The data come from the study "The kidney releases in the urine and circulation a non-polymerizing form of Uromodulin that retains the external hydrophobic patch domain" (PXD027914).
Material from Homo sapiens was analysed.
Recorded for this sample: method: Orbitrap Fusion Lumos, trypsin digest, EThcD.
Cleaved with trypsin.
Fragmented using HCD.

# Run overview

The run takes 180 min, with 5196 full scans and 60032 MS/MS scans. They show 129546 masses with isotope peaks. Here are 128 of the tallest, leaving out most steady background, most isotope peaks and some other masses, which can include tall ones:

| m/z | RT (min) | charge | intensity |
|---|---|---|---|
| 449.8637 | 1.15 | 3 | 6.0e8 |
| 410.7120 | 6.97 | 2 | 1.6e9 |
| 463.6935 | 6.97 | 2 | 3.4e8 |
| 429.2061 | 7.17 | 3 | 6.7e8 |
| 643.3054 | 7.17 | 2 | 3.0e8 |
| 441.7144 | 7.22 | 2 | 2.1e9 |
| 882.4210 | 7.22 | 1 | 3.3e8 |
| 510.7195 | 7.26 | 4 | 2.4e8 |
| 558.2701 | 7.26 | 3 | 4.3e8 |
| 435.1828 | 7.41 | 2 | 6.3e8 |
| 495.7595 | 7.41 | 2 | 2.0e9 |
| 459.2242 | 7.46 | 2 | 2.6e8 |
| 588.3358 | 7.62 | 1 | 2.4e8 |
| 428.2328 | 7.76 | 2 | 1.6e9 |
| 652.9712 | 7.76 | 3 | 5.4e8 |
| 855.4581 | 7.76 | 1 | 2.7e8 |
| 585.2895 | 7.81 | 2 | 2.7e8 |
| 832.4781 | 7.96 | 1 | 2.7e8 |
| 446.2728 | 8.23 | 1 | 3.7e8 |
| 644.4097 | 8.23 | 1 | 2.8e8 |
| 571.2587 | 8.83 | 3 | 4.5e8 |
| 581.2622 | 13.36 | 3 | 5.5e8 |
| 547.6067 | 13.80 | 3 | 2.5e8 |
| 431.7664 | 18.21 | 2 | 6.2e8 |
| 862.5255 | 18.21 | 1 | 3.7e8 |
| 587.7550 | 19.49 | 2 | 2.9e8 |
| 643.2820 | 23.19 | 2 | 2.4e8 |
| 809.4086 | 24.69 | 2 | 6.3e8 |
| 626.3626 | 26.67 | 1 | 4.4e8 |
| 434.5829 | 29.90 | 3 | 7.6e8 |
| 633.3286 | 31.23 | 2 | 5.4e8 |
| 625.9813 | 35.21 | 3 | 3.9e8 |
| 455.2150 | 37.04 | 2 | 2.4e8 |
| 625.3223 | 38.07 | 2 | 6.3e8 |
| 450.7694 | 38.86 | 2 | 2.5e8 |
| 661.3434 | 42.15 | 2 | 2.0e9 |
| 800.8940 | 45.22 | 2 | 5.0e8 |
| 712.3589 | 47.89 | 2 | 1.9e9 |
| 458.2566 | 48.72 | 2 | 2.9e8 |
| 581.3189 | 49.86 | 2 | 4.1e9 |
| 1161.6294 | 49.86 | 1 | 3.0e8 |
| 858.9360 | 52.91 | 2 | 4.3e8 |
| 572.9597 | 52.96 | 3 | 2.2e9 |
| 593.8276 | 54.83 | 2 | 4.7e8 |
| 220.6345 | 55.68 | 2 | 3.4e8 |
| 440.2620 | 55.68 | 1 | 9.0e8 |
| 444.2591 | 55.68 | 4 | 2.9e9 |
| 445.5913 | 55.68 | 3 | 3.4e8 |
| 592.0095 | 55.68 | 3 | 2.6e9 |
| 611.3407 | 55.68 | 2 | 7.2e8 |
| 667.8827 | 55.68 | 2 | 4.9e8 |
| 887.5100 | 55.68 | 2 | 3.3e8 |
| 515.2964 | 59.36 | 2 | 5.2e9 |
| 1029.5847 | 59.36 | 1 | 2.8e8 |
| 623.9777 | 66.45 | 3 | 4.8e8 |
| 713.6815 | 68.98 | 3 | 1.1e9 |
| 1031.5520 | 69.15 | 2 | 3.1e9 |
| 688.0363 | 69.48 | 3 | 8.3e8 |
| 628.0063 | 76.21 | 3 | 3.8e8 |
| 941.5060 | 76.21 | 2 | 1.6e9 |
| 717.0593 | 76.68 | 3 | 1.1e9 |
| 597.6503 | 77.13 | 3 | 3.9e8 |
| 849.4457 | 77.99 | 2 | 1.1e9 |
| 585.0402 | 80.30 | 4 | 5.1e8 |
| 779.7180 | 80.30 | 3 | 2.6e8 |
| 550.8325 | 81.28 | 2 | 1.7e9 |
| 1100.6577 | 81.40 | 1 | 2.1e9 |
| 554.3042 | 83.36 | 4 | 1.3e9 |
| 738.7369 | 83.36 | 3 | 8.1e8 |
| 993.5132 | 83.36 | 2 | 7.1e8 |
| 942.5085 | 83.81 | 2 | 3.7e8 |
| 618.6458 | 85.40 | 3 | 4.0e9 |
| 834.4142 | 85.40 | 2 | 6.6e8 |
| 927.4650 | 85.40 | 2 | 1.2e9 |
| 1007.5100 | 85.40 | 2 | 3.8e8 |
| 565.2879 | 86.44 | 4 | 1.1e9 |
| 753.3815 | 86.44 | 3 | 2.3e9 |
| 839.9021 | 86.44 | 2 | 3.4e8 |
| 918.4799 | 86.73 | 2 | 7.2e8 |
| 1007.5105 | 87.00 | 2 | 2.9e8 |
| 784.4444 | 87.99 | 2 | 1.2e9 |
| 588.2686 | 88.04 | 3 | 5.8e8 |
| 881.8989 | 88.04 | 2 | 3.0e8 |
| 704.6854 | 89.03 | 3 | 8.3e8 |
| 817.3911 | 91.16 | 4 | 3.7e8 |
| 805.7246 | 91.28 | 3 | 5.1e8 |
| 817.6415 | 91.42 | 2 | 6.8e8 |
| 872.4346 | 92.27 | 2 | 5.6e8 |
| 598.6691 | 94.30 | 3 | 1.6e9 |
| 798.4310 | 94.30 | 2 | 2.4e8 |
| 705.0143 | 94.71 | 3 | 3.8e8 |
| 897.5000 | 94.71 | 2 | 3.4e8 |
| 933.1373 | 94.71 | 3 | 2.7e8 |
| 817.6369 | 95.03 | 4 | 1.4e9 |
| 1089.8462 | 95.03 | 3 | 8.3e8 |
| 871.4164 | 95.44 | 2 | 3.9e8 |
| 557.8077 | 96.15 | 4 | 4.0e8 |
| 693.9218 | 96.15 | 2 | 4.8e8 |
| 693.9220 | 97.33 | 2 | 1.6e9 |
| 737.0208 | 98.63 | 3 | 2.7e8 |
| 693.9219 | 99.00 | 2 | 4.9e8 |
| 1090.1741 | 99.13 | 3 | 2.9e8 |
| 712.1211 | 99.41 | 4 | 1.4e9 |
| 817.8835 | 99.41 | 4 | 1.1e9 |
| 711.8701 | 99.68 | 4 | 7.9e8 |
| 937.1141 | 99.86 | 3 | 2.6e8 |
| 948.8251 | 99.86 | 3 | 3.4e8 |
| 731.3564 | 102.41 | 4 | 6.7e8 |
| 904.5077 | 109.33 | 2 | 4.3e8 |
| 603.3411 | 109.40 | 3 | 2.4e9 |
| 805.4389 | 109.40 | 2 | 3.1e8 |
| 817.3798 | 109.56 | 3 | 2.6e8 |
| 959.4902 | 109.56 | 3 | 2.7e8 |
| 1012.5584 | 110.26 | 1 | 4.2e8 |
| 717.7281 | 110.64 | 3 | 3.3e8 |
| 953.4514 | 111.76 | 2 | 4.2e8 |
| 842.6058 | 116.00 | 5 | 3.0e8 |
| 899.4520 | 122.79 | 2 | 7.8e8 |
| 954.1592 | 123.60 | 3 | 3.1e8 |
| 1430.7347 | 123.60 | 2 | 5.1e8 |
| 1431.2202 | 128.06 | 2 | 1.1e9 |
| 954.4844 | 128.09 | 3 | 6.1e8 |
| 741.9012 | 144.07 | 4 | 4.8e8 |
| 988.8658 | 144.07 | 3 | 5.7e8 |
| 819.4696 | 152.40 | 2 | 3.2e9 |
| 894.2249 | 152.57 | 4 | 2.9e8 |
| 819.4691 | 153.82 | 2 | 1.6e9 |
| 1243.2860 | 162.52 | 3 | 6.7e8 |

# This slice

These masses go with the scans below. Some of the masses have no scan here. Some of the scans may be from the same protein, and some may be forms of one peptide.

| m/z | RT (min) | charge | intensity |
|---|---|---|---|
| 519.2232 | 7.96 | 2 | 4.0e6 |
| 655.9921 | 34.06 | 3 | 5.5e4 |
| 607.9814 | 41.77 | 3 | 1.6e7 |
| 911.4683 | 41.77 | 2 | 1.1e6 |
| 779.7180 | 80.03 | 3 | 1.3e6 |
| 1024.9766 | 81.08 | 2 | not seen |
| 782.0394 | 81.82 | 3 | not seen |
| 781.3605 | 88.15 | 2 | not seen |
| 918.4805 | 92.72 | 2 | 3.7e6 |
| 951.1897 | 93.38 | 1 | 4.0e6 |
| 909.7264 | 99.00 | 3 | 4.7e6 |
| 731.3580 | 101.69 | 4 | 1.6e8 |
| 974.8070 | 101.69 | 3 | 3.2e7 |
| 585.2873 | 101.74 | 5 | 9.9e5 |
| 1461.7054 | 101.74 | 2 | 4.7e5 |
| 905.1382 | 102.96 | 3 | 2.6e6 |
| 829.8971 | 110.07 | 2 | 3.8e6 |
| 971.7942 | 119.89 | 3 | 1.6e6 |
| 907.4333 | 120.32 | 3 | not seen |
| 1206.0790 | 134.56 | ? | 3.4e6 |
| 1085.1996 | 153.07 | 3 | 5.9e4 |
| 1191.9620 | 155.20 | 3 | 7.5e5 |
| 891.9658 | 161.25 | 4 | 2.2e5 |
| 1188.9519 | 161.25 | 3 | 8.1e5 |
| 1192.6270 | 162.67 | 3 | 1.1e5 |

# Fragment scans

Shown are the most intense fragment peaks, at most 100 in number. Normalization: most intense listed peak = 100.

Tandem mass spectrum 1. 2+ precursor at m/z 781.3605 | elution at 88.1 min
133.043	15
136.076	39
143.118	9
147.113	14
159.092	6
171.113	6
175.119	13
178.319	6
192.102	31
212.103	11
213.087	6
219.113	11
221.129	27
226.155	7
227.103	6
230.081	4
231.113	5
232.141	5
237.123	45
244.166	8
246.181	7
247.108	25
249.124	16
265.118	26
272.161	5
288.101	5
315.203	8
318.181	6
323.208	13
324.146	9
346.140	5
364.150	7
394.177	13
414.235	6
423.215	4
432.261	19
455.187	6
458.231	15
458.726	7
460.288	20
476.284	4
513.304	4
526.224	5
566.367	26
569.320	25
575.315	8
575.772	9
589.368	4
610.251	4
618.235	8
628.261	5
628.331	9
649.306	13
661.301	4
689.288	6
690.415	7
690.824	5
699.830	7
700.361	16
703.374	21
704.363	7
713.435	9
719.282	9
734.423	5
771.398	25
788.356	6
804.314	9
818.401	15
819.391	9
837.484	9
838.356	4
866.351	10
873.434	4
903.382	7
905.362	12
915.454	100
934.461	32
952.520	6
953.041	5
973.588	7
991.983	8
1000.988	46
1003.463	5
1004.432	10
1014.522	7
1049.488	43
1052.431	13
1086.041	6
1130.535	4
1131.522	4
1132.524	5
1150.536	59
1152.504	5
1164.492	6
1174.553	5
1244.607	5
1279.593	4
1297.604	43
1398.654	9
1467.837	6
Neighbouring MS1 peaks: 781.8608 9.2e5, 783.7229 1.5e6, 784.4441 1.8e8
Annotation: 147.113 y1; 246.181 y2; 432.261 y3; 569.320 y4; 700.361 y5; 771.398 y6; 934.461 y7; 1049.488 y8; 1150.536 y9; 575.772 y9++; 1297.604 y10; 649.306 y10++; 1398.654 y11; 699.830 y11++; 265.118 b2; 628.261 b5; 1132.524 y9-H2O; 1279.593 y10-H2O; 690.824 y11-H2O++; 247.108 b2-H2O; 394.177 b3-H2O; 610.251 b5-H2O; 237.123 a2; 346.140 int. FTD-H2O; 364.150 int. FTD; 423.215 int. HWV; 455.187 int. MHW; 526.224 int. AMHW; 136.076 imm Y; 159.092 imm W
Putative IDs:
#1 YTFTDYAMHWVK - 99%

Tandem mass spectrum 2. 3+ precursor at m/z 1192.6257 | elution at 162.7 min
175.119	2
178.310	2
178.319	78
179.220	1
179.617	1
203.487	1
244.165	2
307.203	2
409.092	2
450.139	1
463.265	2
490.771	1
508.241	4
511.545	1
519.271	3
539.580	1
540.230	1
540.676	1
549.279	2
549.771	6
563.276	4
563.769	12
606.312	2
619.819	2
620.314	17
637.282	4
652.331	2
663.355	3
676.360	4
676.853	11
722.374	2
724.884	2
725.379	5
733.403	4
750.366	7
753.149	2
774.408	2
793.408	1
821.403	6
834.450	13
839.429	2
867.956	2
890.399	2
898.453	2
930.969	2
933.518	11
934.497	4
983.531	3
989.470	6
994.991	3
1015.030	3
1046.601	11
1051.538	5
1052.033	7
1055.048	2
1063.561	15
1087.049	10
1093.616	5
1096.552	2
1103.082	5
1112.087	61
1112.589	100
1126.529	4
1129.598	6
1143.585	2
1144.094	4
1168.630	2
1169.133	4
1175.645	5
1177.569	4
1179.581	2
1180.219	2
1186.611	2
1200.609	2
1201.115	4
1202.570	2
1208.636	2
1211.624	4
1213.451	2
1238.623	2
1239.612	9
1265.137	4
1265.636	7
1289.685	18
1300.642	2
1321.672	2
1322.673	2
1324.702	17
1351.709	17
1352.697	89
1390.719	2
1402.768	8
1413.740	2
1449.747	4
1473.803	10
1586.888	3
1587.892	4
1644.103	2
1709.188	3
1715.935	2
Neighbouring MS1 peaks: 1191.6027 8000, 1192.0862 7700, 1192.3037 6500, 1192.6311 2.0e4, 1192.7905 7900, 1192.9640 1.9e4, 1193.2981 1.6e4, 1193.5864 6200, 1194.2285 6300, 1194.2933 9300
Annotation: 175.119 y1; 519.271 y4; 620.314 y5; 733.403 y6; 834.450 y7; 933.518 y8; 1046.601 y9; 1175.645 y10; 1289.685 y11; 1402.768 y12; 1473.803 y13; 1586.888 y14; 1715.935 y15; 1015.030 y18++; 1063.561 y19++; 1112.087 y20++; 1168.630 y21++; 890.399 b8; 989.470 b9; 1126.529 b10; 563.769 b10++; 1239.612 b11; 1352.697 b12; 676.853 b12++; 1449.747 b13; 725.379 b13++; 994.991 b18++; 1051.538 b19++; 1087.049 b20++; 1143.585 b21++; 1200.609 b22++; 1265.137 b23++; 1321.672 b24++; 1055.048 y19-NH3++; 1103.082 y20-H2O++; 1211.624 a11; 1324.702 a12; 1186.611 precursor-NH3+++; 508.241 int. PPPSE; 540.230 int. PPSEE; 637.282 int. PPPSEE; 1052.033 b19++ isotope; 1112.589 y20++ isotope; 1144.094 b21++ isotope; 1169.133 y21++ isotope; 1201.115 b22++ isotope; 1265.636 b23++ isotope; 1587.892 y14 isotope
Putative IDs:
#1 SGN(deam)TFRPEVHLLPPPSEELALNELVTLTC(cam)LAR via the M+1 peak - 90%
From: Immunoglobulin heavy constant alpha 1 (IGHA1, P01876) (or a close relative)

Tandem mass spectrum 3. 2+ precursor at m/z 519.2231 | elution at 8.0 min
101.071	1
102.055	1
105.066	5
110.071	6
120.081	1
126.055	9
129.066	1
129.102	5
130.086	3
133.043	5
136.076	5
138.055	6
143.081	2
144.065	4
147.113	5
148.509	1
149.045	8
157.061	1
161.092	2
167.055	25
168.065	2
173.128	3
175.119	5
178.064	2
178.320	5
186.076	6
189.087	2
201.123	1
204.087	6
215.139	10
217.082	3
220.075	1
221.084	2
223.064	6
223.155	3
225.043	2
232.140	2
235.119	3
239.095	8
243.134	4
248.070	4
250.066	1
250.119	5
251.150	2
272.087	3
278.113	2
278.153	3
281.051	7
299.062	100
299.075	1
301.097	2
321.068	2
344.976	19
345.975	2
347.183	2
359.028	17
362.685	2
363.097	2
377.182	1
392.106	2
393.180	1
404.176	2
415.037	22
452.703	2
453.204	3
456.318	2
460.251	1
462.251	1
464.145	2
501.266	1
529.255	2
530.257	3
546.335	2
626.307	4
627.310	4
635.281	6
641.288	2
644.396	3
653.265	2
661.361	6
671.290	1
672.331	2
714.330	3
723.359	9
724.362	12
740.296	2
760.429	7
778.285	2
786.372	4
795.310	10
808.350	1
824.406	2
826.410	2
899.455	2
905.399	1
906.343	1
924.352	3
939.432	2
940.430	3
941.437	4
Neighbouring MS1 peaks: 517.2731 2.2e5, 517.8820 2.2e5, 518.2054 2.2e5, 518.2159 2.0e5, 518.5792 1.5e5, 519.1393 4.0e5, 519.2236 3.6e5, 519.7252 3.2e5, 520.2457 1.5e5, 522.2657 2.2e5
Annotation: 147.113 y1; 278.153 y2; 393.180 y3; 635.281 y6; 795.310 y7; 924.352 y8; 243.134 b2; 129.102 y1-H2O; 130.086 y1-NH3; 778.285 y7-NH3; 906.343 y8-H2O; 215.139 a2; 102.055 imm E; 133.043 imm C(cam)
Putative IDs:
#1 LEC(cam)GANDMK - 90%
From: Uromodulin (UMOD, P07911)

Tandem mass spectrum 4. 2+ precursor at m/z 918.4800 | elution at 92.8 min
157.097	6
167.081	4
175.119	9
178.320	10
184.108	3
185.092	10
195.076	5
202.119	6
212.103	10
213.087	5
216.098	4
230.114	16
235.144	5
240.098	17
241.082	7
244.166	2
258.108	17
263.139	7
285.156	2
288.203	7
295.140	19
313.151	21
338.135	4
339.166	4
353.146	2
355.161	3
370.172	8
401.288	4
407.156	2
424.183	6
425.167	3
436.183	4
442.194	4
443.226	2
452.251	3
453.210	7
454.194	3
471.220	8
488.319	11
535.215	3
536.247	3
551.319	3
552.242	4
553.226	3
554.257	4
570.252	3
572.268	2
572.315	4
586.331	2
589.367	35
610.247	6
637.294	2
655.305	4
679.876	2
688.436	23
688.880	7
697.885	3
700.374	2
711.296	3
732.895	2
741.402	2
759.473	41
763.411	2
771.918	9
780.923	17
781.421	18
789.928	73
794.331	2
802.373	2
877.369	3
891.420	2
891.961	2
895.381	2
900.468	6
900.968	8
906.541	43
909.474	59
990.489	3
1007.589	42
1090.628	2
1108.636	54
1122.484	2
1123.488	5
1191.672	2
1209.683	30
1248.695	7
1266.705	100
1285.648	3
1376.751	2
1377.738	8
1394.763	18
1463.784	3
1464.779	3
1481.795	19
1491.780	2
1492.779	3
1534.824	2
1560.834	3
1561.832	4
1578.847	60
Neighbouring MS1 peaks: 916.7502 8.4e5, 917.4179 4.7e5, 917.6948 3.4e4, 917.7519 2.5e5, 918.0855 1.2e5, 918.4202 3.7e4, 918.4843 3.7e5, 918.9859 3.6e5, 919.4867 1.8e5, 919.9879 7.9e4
Annotation: 175.119 y1; 288.203 y2; 401.288 y3; 488.319 y4; 589.367 y5; 688.436 y6; 759.473 y7; 906.541 y8; 1007.589 y9; 1108.636 y10; 1209.683 y11; 1266.705 y12; 1394.763 y13; 697.885 y13++; 1481.795 y14; 741.402 y14++; 1578.847 y15; 789.928 y15++; 258.108 b2; 355.161 b3; 442.194 b4; 570.252 b5; 1090.628 y10-H2O; 1191.672 y11-H2O; 1248.695 y12-H2O; 1376.751 y13-H2O; 1377.738 y13-NH3; 688.880 y13-H2O++; 1463.784 y14-H2O; 1464.779 y14-NH3; 732.895 y14-NH3++; 1560.834 y15-H2O; 1561.832 y15-NH3; 780.923 y15-H2O++; 781.421 y15-NH3++; 240.098 b2-H2O; 241.082 b2-NH3; 338.135 b3-NH3; 424.183 b4-H2O; 425.167 b4-NH3; 552.242 b5-H2O; 553.226 b5-NH3; 610.247 b6-NH3; 711.296 b7-NH3; 230.114 a2; 909.474 precursor-H2O++; 157.097 int. PS-CO; 167.081 int. PS-H2O; 185.092 int. PS; 216.098 int. SQ; 295.140 int. PSQ-H2O; 313.151 int. PSQ; 370.172 int. PSQG; 471.220 int. PSQGT; 572.268 int. PSQGTT
Putative IDs:
#1 QEPSQGTTTFAVTSILR - 99%
From: Immunoglobulin heavy constant alpha 1 (IGHA1, P01876)

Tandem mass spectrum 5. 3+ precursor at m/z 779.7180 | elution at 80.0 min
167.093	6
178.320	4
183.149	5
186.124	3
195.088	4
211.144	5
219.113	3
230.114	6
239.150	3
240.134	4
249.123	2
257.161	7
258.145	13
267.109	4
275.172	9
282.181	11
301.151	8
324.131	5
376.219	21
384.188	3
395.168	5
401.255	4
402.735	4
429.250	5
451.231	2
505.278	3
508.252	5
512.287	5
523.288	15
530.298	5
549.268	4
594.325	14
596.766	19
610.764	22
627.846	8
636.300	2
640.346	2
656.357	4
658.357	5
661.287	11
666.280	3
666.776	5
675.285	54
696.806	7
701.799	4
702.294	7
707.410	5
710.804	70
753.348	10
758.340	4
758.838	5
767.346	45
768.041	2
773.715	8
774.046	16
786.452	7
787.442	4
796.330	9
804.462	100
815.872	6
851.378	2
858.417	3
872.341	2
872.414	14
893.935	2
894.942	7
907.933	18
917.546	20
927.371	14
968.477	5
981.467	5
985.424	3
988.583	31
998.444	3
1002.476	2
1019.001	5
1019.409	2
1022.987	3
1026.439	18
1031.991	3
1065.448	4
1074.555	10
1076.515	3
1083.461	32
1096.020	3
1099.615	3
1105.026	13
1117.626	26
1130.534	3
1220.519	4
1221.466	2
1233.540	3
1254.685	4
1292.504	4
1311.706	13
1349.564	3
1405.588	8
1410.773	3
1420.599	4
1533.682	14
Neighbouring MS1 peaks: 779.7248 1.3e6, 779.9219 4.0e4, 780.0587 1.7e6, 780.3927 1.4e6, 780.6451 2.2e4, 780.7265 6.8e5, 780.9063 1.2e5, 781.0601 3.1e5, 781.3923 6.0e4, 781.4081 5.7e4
Annotation: 275.172 y2; 376.219 y3; 523.288 y4; 594.325 y5; 707.410 y6; 804.462 y7; 402.735 y7++; 917.546 y8; 988.583 y9; 1117.626 y10; 1254.685 y11; 627.846 y11++; 1311.706 y12; 656.357 y12++; 1410.773 y13; 894.942 y16++; 968.477 y17++; 1019.001 y18++; 1076.515 y19++; 1105.026 y20++; 186.124 b2; 301.151 b3; 549.268 b5; 636.300 b6; 796.330 b7; 927.371 b8; 1026.439 b9; 1083.461 b10; 1220.519 b11; 610.764 b11++; 1349.564 b12; 675.285 b12++; 1420.599 b13; 710.804 b13++; 1533.682 b14; 767.346 b14++; 815.872 b15++; 872.414 b16++; 907.933 b17++; 981.467 b18++; 1031.991 b19++; 1096.020 b20++; 257.161 y2-H2O; 258.145 y2-NH3; 505.278 y4-H2O; 786.452 y7-H2O; 787.442 y7-NH3; 1099.615 y10-H2O; 384.188 b4-H2O; 1065.448 b10-H2O; 666.280 b12-H2O++; 666.776 b12-NH3++; 701.799 b13-H2O++; 702.294 b13-NH3++; 758.340 b14-H2O++; 758.838 b14-NH3++; 1022.987 b19-H2O++; 998.444 a9; 773.715 precursor-H2O+++; 774.046 precursor-NH3+++; 167.093 int. GH-CO; 183.149 int. LP-CO; 195.088 int. GH; 211.144 int. LP; 219.113 int. AF; 230.114 int. TQ; 249.123 int. TF; 267.109 int. HE; 282.181 int. ALP; 324.131 int. GHE; 395.168 int. GHEA; 429.250 int. PLAF; 451.231 int. HEAL; 530.298 int. PLAFT; 658.357 int. PLAFTQ
Putative IDs:
#1 KGDTFSC(cam)MVGHEALPLAFTQK - 99%
From: Immunoglobulin heavy constant alpha 1 (IGHA1, P01876)

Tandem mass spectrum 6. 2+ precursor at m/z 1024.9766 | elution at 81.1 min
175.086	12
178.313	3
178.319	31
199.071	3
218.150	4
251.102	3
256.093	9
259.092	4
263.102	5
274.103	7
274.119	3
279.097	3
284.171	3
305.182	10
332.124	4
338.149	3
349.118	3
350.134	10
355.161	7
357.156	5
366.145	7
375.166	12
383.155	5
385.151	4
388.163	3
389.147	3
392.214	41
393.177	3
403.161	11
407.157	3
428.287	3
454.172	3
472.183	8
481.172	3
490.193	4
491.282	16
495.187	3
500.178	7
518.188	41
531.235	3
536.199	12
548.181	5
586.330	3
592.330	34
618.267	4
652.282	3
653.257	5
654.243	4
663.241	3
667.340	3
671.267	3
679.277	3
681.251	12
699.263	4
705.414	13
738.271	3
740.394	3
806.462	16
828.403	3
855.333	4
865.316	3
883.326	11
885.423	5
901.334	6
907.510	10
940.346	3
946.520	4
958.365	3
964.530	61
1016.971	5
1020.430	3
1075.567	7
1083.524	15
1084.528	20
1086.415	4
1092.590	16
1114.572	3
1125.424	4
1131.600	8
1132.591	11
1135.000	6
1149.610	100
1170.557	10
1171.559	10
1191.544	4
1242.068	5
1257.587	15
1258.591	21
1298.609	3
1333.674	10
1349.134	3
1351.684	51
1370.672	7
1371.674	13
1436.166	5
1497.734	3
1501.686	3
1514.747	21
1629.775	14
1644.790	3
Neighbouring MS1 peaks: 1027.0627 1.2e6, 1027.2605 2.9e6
Annotation: 218.150 y2; 305.182 y3; 392.214 y4; 491.282 y5; 592.330 y6; 705.414 y7; 806.462 y8; 907.510 y9; 964.530 y10; 1092.590 y11; 1149.610 y12; 946.520 y10-H2O; 1075.567 y11-NH3; 1131.600 y12-H2O; 1132.591 y12-NH3; 256.093 b3-NH3; 883.326 b7-NH3; 940.346 b8-NH3; 1125.424 b10-NH3
Putative IDs:
#1 GTNYDYWGQGTTLTVSSAK - 90%

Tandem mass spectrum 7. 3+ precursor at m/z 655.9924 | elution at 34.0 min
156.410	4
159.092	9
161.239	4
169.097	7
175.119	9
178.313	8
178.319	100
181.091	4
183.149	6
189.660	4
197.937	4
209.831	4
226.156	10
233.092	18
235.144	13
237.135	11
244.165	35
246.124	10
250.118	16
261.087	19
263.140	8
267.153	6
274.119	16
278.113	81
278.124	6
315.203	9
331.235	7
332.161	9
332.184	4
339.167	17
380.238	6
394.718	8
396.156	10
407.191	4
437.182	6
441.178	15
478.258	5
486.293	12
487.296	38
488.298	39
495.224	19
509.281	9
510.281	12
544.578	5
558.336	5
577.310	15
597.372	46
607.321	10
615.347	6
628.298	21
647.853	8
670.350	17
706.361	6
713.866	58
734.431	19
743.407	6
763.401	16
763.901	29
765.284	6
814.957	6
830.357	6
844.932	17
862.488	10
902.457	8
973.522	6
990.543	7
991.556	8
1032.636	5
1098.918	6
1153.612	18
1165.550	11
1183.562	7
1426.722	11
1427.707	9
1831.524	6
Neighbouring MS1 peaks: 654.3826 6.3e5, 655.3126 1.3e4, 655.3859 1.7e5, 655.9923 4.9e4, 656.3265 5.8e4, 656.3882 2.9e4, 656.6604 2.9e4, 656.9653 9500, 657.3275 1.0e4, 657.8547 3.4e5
Annotation: 244.165 y2; 315.203 y3; 597.372 y6; 734.431 y7; 862.488 y8; 990.543 y9; 1153.612 y10; 577.310 y10++; 670.350 y11++; 1426.722 y12; 713.866 y12++; 763.401 y13++; 844.932 y14++; 278.113 b2; 441.178 b3; 226.156 y2-H2O; 973.522 y9-NH3; 261.087 b2-NH3; 250.118 a2; 169.097 int. AP; 235.144 int. YV-CO; 246.124 int. SW-CO; 263.140 int. YV; 274.119 int. SW; 437.182 int. SWY; 159.092 imm W; 763.901 y13++ isotope
Putative IDs:
#1 YNYVSWYQQHPGKAPK - 99%
From: Immunoglobulin lambda variable 2-11 (IGLV2-11, P01706) (or a close relative)

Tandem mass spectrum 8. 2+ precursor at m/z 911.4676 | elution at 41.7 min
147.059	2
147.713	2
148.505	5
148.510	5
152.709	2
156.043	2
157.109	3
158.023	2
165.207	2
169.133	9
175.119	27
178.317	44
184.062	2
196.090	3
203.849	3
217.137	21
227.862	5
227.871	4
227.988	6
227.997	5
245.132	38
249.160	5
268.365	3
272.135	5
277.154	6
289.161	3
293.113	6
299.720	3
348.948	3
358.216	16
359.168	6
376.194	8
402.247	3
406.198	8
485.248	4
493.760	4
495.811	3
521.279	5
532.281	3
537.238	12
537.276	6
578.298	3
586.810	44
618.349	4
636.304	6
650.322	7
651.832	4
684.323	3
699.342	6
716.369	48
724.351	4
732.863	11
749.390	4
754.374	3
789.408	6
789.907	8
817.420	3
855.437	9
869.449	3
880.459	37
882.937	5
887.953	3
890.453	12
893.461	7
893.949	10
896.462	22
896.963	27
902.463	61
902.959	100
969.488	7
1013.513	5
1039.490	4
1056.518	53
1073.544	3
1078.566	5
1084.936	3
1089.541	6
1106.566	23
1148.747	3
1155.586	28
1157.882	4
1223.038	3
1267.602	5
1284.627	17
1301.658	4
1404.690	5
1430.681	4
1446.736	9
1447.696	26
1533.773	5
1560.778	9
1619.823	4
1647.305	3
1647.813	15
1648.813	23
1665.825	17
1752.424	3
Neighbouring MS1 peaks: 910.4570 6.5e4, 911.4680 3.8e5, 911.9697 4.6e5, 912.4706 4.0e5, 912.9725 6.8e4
Annotation: 175.119 y1; 289.161 y2; 376.194 y3; 532.281 y5; 716.369 y7; 493.760 y9++; 1073.544 y10; 537.276 y10++; 586.810 y11++; 1301.658 y12; 732.863 y13++; 789.408 y14++; 245.132 b2; 358.216 b3; 521.279 b4; 650.322 b5; 749.390 b6; 1106.566 b9; 1446.736 b13; 1533.773 b14; 1647.813 b15; 157.109 y1-H2O; 272.135 y2-NH3; 359.168 y3-NH3; 699.342 y7-NH3; 855.437 y8-NH3; 969.488 y9-NH3; 485.248 y9-NH3++; 1056.518 y10-NH3; 1155.586 y11-NH3; 578.298 y11-NH3++; 1284.627 y12-NH3; 1447.696 y13-NH3; 724.351 y13-NH3++; 1560.778 y14-NH3; 1089.541 b9-NH3; 217.137 a2; 1078.566 a9; 1619.823 a15; 902.463 precursor-H2O++; 902.959 precursor-NH3++; 249.160 int. IY-CO; 277.154 int. IY; 293.113 int. YE; 406.198 int. IYE; 537.238 int. MIYE; 789.907 y14++ isotope; 1648.813 b15 isotope
Putative IDs:
#1 LMIYEVSNRPSGVSNR - 99%
From: Immunoglobulin lambda variable 2-14 (IGLV2-14, P01704)

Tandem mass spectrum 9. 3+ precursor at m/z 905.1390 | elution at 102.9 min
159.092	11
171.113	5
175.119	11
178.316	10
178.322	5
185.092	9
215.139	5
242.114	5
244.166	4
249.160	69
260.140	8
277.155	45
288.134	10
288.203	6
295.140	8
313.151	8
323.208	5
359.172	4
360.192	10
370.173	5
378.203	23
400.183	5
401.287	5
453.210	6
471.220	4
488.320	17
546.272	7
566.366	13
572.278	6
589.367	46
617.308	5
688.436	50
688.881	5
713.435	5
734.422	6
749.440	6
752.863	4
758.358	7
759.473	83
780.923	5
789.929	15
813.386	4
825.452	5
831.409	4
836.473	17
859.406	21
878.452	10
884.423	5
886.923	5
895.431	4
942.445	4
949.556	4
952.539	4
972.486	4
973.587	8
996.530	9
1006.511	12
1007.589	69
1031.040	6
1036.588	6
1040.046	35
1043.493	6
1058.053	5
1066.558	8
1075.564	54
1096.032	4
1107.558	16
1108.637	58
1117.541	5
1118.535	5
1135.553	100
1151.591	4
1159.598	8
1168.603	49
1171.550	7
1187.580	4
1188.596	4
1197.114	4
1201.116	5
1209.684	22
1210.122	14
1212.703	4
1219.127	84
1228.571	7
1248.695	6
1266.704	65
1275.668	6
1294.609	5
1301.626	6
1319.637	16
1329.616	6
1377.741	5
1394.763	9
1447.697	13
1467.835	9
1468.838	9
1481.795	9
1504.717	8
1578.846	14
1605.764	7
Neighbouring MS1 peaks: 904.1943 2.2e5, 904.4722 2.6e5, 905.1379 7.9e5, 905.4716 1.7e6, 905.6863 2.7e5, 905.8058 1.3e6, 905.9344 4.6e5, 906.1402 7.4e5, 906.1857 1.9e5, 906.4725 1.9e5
Against scan 4, this peptide measures about 877.45 Da heavier. Recurring here: scan 4's y9, y10, y11, y12, y13, y14, y15 and y15++. Shifted by that mass: that scan's b2 to 1135.553 (b9 here), b4 to 1319.637 (b11 here), b5 to 1447.697 (b12 here).
Annotation: 175.119 y1; 288.203 y2; 401.287 y3; 488.320 y4; 589.367 y5; 688.436 y6; 759.473 y7; 1007.589 y9; 1108.637 y10; 1209.684 y11; 1266.704 y12; 1394.763 y13; 1481.795 y14; 1578.846 y15; 789.929 y15++; 996.530 y18++; 1040.046 y19++; 1075.564 y20++; 1168.603 y21++; 1219.127 y22++; 1275.668 y23++; 277.155 b2; 378.203 b3; 878.452 b7; 1006.511 b8; 1135.553 b9; 1319.637 b11; 1447.697 b12; 1504.717 b13; 752.863 b13++; 1605.764 b14; 1248.695 y12-H2O; 1377.741 y13-NH3; 688.881 y13-H2O++; 780.923 y15-H2O++; 1031.040 y19-H2O++; 1066.558 y20-H2O++; 1159.598 y21-H2O++; 1210.122 y22-H2O++; 360.192 b3-H2O; 546.272 b4-H2O; 617.308 b5-H2O; 1117.541 b9-H2O; 1118.535 b9-NH3; 1301.626 b11-H2O; 895.431 b16-H2O++; 249.160 a2; 1107.558 a9; 171.113 int. AV; 185.092 int. PS; 215.139 int. LT; 260.140 int. TW-CO; 288.134 int. TW; 295.140 int. PSQ-H2O; 313.151 int. PSQ; 359.172 int. TWA; 370.173 int. PSQG; 471.220 int. PSQGT; 159.092 imm W
Putative IDs:
#1 YLTWASRQEPSQGTTTFAVTSILR - 99%
From: Immunoglobulin heavy constant alpha 1 (IGHA1, P01876)

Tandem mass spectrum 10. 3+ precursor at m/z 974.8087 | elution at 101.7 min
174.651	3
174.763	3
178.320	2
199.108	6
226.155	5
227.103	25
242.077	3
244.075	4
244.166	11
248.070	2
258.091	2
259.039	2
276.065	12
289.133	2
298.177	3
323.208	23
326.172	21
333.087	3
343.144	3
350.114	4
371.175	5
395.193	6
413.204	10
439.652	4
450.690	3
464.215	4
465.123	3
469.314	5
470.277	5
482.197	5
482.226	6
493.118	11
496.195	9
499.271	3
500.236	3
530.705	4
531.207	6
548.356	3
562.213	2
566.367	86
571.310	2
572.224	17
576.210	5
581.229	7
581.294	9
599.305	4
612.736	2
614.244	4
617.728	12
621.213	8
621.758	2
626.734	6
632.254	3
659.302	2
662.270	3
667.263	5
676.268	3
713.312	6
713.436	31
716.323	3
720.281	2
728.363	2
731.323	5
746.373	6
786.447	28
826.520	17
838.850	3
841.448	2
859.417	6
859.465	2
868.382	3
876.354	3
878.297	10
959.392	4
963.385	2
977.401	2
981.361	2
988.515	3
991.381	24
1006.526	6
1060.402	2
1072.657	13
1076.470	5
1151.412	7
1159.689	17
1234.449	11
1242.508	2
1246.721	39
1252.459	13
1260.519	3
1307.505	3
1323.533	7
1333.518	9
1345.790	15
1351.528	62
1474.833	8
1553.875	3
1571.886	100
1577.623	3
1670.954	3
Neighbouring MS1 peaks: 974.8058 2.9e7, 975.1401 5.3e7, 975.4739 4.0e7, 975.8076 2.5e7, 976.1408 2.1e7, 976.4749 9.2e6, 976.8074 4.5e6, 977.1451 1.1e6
Annotation: 244.166 y2; 469.314 y4; 566.367 y5; 713.436 y6; 826.520 y7; 1072.657 y9; 1159.689 y10; 1246.721 y11; 1345.790 y12; 1474.833 y13; 1571.886 y14; 786.447 y14++; 1670.954 y15; 276.065 b2; 333.087 b3; 493.118 b4; 621.213 b5; 878.297 b7; 439.652 b7++; 991.381 b8; 496.195 b8++; 1151.412 b9; 576.210 b9++; 1252.459 b10; 626.734 b10++; 1351.528 b11; 676.268 b11++; 1577.623 b13; 838.850 b14++; 226.155 y2-H2O; 1553.875 y14-H2O; 1234.449 b10-H2O; 617.728 b10-H2O++; 1333.518 b11-H2O; 667.263 b11-H2O++; 248.070 a2; 465.123 a4; 963.385 a8; 1323.533 a11; 199.108 int. PE-CO; 227.103 int. PE; 258.091 int. PC(cam); 289.133 int. C(cam)K; 298.177 int. TVP; 323.208 int. PPK; 326.172 int. VPE; 371.175 int. PC(cam)I; 413.204 int. PEVS; 470.277 int. FPPK; 499.271 int. KPC(cam)I; 500.236 int. PEVSS; 531.207 int. PC(cam)IC(cam); 599.305 int. PEVSSV; 632.254 int. PC(cam)IC(cam)T; 731.323 int. PC(cam)IC(cam)TV
Putative IDs:
#1 DC(cam)GC(cam)KPC(cam)IC(cam)TVPEVSSVFIFPPKPK - 99%

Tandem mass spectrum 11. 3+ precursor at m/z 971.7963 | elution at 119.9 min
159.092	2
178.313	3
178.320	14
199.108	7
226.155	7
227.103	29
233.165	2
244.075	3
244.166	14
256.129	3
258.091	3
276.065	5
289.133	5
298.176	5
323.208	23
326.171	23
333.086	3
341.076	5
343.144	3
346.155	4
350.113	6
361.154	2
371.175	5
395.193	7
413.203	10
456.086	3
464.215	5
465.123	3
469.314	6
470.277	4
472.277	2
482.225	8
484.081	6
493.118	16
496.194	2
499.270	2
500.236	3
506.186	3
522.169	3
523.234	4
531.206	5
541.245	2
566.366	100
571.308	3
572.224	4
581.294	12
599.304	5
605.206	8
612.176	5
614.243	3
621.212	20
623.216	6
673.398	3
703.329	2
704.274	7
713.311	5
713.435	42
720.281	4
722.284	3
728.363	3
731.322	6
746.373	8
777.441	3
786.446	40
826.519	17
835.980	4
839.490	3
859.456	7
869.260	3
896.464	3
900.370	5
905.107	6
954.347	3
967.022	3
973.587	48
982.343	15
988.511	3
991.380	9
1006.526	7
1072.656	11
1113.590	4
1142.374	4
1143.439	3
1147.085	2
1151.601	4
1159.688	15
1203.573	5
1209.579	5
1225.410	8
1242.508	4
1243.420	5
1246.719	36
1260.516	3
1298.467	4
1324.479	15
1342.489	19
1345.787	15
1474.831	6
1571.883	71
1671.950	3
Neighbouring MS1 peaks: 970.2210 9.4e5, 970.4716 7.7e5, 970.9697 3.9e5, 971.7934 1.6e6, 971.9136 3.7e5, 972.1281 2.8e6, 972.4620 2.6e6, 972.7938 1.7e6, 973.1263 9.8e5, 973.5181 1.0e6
Relative to scan 10, the neutral mass is about 9.04 Da lighter. The peaks in common include that scan's y7, y9, y10, y11, y12, y13, y14 and y14++. Moved by the same mass: scan 10's b9 to 1142.374, b10 to 1243.420, b11 to 1342.489.
Annotation: 244.166 y2; 469.314 y4; 566.366 y5; 713.435 y6; 826.519 y7; 973.587 y8; 1072.656 y9; 1159.688 y10; 1246.719 y11; 1345.787 y12; 673.398 y12++; 1474.831 y13; 1571.883 y14; 786.446 y14++; 835.980 y15++; 1147.085 y20++; 276.065 b2; 333.086 b3; 493.118 b4; 621.212 b5; 991.380 b8; 496.194 b8++; 1142.374 b9; 1243.420 b10; 1342.489 b11; 720.281 b12++; 226.155 y2-H2O; 777.441 y14-H2O++; 1225.410 b10-H2O; 1324.479 b11-H2O; 465.123 a4; 199.108 int. PE-CO; 227.103 int. PE; 258.091 int. PC(cam); 289.133 int. C(cam)K; 298.176 int. TVP; 323.208 int. PPK; 326.171 int. VPE; 346.155 int. GC(cam)K; 371.175 int. PC(cam)I; 413.203 int. PEVS; 470.277 int. FPPK; 499.270 int. KPC(cam)I; 500.236 int. PEVSS; 506.186 int. C(cam)GC(cam)K; 522.169 int. PC(cam)IC(triox); 599.304 int. PEVSSV; 623.216 int. PC(cam)IC(triox)T; 722.284 int. PC(cam)IC(triox)TV
Putative IDs:
#1 DC(cam)GC(cam)KPC(cam)IC(triox)TVPEVSSVFIFPPKPK - 90%

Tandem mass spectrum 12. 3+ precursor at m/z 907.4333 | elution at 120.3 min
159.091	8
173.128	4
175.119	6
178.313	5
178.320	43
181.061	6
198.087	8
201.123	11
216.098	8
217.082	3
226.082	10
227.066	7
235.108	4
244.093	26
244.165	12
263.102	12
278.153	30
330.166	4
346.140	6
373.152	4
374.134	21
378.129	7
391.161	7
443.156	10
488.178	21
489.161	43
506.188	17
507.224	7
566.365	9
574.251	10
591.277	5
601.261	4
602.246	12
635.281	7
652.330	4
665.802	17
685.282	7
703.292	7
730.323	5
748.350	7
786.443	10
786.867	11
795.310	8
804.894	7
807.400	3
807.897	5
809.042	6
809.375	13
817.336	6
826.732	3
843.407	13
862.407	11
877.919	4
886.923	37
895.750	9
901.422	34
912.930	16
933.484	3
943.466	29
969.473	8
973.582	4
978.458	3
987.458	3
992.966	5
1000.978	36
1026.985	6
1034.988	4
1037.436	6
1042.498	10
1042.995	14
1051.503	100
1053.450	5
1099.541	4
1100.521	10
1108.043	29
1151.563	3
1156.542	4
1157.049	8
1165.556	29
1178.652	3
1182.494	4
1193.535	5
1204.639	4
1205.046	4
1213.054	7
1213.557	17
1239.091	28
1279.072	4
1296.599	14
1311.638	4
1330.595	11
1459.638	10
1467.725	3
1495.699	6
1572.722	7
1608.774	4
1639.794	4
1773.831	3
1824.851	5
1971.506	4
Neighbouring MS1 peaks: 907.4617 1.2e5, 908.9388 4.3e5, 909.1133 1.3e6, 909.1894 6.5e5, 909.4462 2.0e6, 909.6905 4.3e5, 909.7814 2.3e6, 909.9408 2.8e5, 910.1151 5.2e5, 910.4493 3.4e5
Relative to scan 3, the neutral mass is about 1682.85 Da heavier. The peaks in common include that scan's y2, y6 and y7.
Annotation: 278.153 y2; 507.224 y4; 635.281 y6; 795.310 y7; 1037.436 y9; 1193.535 y10; 1330.595 y11; 665.802 y11++; 1459.638 y12; 730.323 y12++; 1572.722 y13; 786.867 y13++; 843.407 y14++; 886.923 y15++; 943.466 y16++; 1000.978 y17++; 1051.503 y18++; 1108.043 y19++; 1165.556 y20++; 1239.091 y21++; 1296.599 y22++; 244.093 b2; 391.161 b3; 506.188 b4; 877.919 y15-H2O++; 1042.498 y18-H2O++; 1042.995 y18-NH3++; 1156.542 y20-H2O++; 1157.049 y20-NH3++; 226.082 b2-H2O; 227.066 b2-NH3; 373.152 b3-H2O; 374.134 b3-NH3; 488.178 b4-H2O; 489.161 b4-NH3; 601.261 b5-H2O; 602.246 b5-NH3; 703.292 b6-NH3; 817.336 b7-H2O; 1034.988 b17-NH3++; 1213.054 b21-H2O++; 1213.557 b21-NH3++; 1279.072 b22-NH3++; 216.098 a2; 901.422 precursor-H2O+++; 173.128 int. IS-CO; 201.123 int. IS; 217.082 int. TD; 235.108 int. DF-CO; 263.102 int. DF; 330.166 int. N(deam)IT; 378.129 int. DFN(deam)
Putative IDs:
#1 QDFN(deam)ITDISLLEHRLEC(cam)GANDMK - 90%
From: Uromodulin (UMOD, P07911)

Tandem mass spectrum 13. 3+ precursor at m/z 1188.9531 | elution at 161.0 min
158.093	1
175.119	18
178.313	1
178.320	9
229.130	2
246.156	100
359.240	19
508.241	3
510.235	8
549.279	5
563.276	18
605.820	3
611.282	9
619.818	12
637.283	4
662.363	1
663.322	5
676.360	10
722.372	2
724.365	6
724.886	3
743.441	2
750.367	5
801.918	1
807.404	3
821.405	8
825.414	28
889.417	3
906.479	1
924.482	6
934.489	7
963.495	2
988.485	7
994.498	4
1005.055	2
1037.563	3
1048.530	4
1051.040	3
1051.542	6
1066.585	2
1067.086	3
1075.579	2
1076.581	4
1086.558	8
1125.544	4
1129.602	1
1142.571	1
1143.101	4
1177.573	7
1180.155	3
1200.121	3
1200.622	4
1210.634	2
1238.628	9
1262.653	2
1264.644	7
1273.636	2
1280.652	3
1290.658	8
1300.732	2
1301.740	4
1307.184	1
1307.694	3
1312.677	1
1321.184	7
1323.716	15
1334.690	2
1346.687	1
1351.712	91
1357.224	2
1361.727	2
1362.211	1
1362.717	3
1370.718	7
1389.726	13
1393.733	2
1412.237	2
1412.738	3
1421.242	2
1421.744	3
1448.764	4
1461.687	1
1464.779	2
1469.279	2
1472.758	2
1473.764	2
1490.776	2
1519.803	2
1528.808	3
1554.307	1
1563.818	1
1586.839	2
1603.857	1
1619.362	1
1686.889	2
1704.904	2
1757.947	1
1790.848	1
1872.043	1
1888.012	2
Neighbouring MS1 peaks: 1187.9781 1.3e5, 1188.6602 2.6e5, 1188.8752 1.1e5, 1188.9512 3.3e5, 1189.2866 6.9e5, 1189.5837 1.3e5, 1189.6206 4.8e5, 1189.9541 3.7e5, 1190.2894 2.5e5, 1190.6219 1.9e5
Annotation: 175.119 y1; 246.156 y2; 359.240 y3; 510.235 y4; 611.282 y5; 724.365 y6; 825.414 y7; 924.482 y8; 1037.563 y9; 1280.652 y11; 1393.733 y12; 1464.779 y13; 663.322 b6; 889.417 b8; 988.485 b9; 1125.544 b10; 563.276 b10++; 1238.628 b11; 619.818 b11++; 1351.712 b12; 676.360 b12++; 1448.764 b13; 724.886 b13++; 994.498 b18++; 1051.040 b19++; 1086.558 b20++; 1143.101 b21++; 1200.121 b22++; 1264.644 b23++; 1321.184 b24++; 1370.718 b25++; 1421.242 b26++; 158.093 y1-NH3; 229.130 y2-NH3; 807.404 y7-H2O; 906.479 y8-H2O; 1262.653 y11-H2O; 1334.690 b12-NH3; 1312.677 b24-NH3++; 1362.211 b25-NH3++; 1412.237 b26-H2O++; 1412.738 b26-NH3++; 1469.279 b27-NH3++; 1519.803 b28-NH3++; 1210.634 a11; 1323.716 a12; 508.241 int. PPPSE; 637.283 int. PPPSEE; 1051.542 b19++ isotope; 1200.622 b22++ isotope; 1362.717 b25-NH3++ isotope; 1421.744 b26++ isotope
Putative IDs:
#1 SGNTFRPEVHLLPPPSEELALNELVTLTC(triox)LAR - 90%
From: Immunoglobulin heavy constant alpha 1 (IGHA1, P01876) (or a close relative)

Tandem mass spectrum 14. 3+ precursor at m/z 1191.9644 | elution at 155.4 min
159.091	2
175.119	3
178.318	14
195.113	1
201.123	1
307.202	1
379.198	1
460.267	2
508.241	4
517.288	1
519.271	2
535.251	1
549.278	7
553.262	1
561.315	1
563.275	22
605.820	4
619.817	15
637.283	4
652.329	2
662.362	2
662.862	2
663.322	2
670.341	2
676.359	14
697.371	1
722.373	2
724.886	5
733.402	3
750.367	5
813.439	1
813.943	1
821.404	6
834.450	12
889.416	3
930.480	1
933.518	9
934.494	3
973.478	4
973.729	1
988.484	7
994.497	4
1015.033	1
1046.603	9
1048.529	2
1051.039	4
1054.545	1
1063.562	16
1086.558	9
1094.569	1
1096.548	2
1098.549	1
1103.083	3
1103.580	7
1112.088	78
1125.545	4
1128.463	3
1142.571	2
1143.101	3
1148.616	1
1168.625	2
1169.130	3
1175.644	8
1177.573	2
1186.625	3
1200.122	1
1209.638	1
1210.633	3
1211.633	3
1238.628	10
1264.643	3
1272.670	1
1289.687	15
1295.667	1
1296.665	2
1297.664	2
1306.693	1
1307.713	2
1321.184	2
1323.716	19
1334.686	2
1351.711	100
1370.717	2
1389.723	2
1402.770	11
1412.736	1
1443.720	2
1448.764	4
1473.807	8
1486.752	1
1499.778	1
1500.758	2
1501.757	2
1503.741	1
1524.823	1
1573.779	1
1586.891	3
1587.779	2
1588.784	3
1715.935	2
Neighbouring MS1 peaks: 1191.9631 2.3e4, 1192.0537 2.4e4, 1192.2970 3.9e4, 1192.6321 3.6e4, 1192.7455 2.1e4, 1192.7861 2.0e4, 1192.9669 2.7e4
Against scan 13, this peptide measures about 9.03 Da heavier. Recurring here: scan 13's b19++, b20++, b21++, b22++, b23++, b24++, b25++ and y1. Moved by the same mass: scan 13's y4 to 519.271, y6 to 733.402, y7 to 834.450, y8 to 933.518, y9 to 1046.603.
Annotation: 175.119 y1; 519.271 y4; 733.402 y6; 834.450 y7; 933.518 y8; 1046.603 y9; 1175.644 y10; 1289.687 y11; 1402.770 y12; 1473.807 y13; 1586.891 y14; 1715.935 y15; 1015.033 y18++; 1063.562 y19++; 1112.088 y20++; 1168.625 y21++; 663.322 b6; 889.416 b8; 988.484 b9; 1125.545 b10; 563.275 b10++; 1238.628 b11; 619.817 b11++; 1351.711 b12; 676.359 b12++; 1448.764 b13; 724.886 b13++; 994.497 b18++; 1051.039 b19++; 1086.558 b20++; 1143.101 b21++; 1200.122 b22++; 1264.643 b23++; 1321.184 b24++; 1370.717 b25++; 1272.670 y11-NH3; 1103.083 y20-H2O++; 1103.580 y20-NH3++; 1334.686 b12-NH3; 1412.736 b26-NH3++; 1210.633 a11; 1323.716 a12; 195.113 int. PP; 201.123 int. VT; 379.198 int. PPPS; 508.241 int. PPPSE; 637.283 int. PPPSEE; 1169.130 y21++ isotope; 1211.633 a11 isotope
Putative IDs:
#1 SGNTFRPEVHLLPPPSEELALNELVTLTC(cam)LAR - 99%
From: Immunoglobulin heavy constant alpha 1 (IGHA1, P01876) (or a close relative)

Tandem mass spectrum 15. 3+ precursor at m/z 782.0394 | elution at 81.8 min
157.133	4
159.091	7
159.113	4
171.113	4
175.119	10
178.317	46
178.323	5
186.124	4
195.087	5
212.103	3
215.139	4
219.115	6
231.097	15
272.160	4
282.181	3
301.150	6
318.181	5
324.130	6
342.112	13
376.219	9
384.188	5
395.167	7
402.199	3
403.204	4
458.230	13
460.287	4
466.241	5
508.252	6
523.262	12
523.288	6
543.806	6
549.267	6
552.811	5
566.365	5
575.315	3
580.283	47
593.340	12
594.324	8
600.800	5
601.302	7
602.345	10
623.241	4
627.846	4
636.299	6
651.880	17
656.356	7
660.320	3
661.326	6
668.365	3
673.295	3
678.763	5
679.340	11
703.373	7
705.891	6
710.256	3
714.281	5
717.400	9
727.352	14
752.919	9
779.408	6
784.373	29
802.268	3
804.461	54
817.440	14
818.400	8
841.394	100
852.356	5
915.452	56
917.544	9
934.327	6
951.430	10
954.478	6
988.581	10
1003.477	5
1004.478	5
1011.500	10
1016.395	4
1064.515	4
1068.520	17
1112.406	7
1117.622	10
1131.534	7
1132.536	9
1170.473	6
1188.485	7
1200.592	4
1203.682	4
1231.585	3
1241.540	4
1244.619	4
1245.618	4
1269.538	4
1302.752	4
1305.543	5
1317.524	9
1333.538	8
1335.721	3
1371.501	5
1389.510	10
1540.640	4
Compared with scan 5, the neutral mass is about 6.96 Da heavier. The peaks in common include that scan's y4, y5, y7, y8, y9, y10, y11++ and y12++. Shifted by that mass, divided by the ion's charge: that scan's b8 to 934.327, b12++ to 678.763, b13++ to 714.281, b14 to 1540.640.
Annotation: 376.219 y3; 523.288 y4; 594.324 y5; 804.461 y7; 917.544 y8; 988.581 y9; 1117.622 y10; 627.846 y11++; 656.356 y12++; 705.891 y13++; 779.408 y14++; 186.124 b2; 301.150 b3; 402.199 b4; 549.267 b5; 636.299 b6; 934.327 b8; 678.763 b12++; 714.281 b13++; 1540.640 b14; 384.188 b4-H2O
Putative IDs:
#1 KGDTFSC(triox)M(ox)VGHEALPLAFTQK - 90%
From: Immunoglobulin heavy constant alpha 1 (IGHA1, P01876)

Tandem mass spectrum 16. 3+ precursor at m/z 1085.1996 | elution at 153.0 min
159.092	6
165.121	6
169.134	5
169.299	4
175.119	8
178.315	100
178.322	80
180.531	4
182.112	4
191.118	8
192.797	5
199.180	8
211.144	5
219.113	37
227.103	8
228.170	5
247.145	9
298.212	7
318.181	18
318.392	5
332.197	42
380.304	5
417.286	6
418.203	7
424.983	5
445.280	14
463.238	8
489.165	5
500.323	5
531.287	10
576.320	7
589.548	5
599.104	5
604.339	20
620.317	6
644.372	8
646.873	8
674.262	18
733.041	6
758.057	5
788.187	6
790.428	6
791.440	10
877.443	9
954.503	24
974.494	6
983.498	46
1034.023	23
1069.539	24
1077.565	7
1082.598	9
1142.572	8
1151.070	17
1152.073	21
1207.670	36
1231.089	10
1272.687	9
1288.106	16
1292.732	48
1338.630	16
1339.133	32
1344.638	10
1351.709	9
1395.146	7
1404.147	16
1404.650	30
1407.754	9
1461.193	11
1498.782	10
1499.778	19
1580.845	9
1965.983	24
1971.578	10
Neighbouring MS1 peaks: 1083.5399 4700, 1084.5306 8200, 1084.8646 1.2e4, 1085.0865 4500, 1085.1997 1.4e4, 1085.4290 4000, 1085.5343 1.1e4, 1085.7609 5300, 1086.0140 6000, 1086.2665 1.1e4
Annotation: 175.119 y1; 418.203 y3; 531.287 y4; 644.372 y5; 791.440 y6; 954.503 y7; 1082.598 y8; 1292.732 y10; 646.873 y10++; 1407.754 y11; 790.428 y13++; 1965.983 y17; 983.498 y17++; 1034.023 y18++; 1069.539 y19++; 1151.070 y20++; 1288.106 y22++; 1338.630 y23++; 1404.147 y24++; 219.113 b2; 332.197 b3; 445.280 b4; 576.320 b5; 974.494 y17-H2O++; 1395.146 y24-H2O++; 191.118 a2; 417.286 a4; 211.144 int. PL; 298.212 int. ALL; 1339.133 y23++ isotope; 1404.650 y24++ isotope
Putative IDs:
#1 FALLMTNC(cam)YATPSSN(deam)ATDPLKYFIIQDR via the M+2 peak - 90%
From: Uromodulin (UMOD, P07911)

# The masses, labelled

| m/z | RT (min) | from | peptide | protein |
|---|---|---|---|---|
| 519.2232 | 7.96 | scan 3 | LEC(cam)GANDMK | UMOD |
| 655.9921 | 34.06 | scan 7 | YNYVSWYQQHPGKAPK | IGLV2-11 (or a close relative) |
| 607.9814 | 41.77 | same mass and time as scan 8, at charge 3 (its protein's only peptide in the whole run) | LMIYEVSNRPSGVSNR | IGLV2-14 (rests on one peptide) |
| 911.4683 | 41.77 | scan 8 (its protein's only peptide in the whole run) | LMIYEVSNRPSGVSNR | IGLV2-14 (rests on one peptide) |
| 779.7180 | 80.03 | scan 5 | KGDTFSC(cam)MVGHEALPLAFTQK | IGHA1 |
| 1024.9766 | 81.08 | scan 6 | GTNYDYWGQGTTLTVSSAK | - |
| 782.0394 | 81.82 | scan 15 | KGDTFSC(triox)M(ox)VGHEALPLAFTQK | IGHA1 |
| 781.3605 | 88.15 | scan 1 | YTFTDYAMHWVK | - |
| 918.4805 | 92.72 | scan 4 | QEPSQGTTTFAVTSILR | IGHA1 |
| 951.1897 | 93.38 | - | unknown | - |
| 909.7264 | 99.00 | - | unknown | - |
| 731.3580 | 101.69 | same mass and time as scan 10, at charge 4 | DC(cam)GC(cam)KPC(cam)IC(cam)TVPEVSSVFIFPPKPK | - |
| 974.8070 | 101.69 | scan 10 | DC(cam)GC(cam)KPC(cam)IC(cam)TVPEVSSVFIFPPKPK | - |
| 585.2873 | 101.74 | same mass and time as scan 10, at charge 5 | DC(cam)GC(cam)KPC(cam)IC(cam)TVPEVSSVFIFPPKPK | - |
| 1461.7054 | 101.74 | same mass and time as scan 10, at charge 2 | DC(cam)GC(cam)KPC(cam)IC(cam)TVPEVSSVFIFPPKPK | - |
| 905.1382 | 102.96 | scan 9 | YLTWASRQEPSQGTTTFAVTSILR | IGHA1 |
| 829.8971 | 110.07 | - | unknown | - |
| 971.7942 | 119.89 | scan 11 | DC(cam)GC(cam)KPC(cam)IC(triox)TVPEVSSVFIFPPKPK | - |
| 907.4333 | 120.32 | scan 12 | QDFN(deam)ITDISLLEHRLEC(cam)GANDMK | UMOD |
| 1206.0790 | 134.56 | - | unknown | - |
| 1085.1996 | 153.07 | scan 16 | FALLMTNC(cam)YATPSSN(deam)ATDPLKYFIIQDR via the M+2 peak | UMOD |
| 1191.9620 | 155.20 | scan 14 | SGNTFRPEVHLLPPPSEELALNELVTLTC(cam)LAR | IGHA1 (or a close relative) |
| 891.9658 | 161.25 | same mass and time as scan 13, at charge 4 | SGNTFRPEVHLLPPPSEELALNELVTLTC(triox)LAR | IGHA1 (or a close relative) |
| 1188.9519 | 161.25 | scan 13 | SGNTFRPEVHLLPPPSEELALNELVTLTC(triox)LAR | IGHA1 (or a close relative) |
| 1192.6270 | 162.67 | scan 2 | SGN(deam)TFRPEVHLLPPPSEELALNELVTLTC(cam)LAR via the M+1 peak | IGHA1 (or a close relative) |

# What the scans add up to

- Scans 2, 4, 5, 9, 13, 14 and 15: 4 peptides of Immunoglobulin heavy constant alpha 1 (IGHA1, P01876). These scans cover residues 222-253, 276-299 and 307-327 of its 398 residues. 1 of the peptides could also come from a close relative.
- Scans 3, 12 and 16: 3 peptides of Uromodulin (UMOD, P07911). These scans cover residues 319-341 and 499-526 of its 640 residues.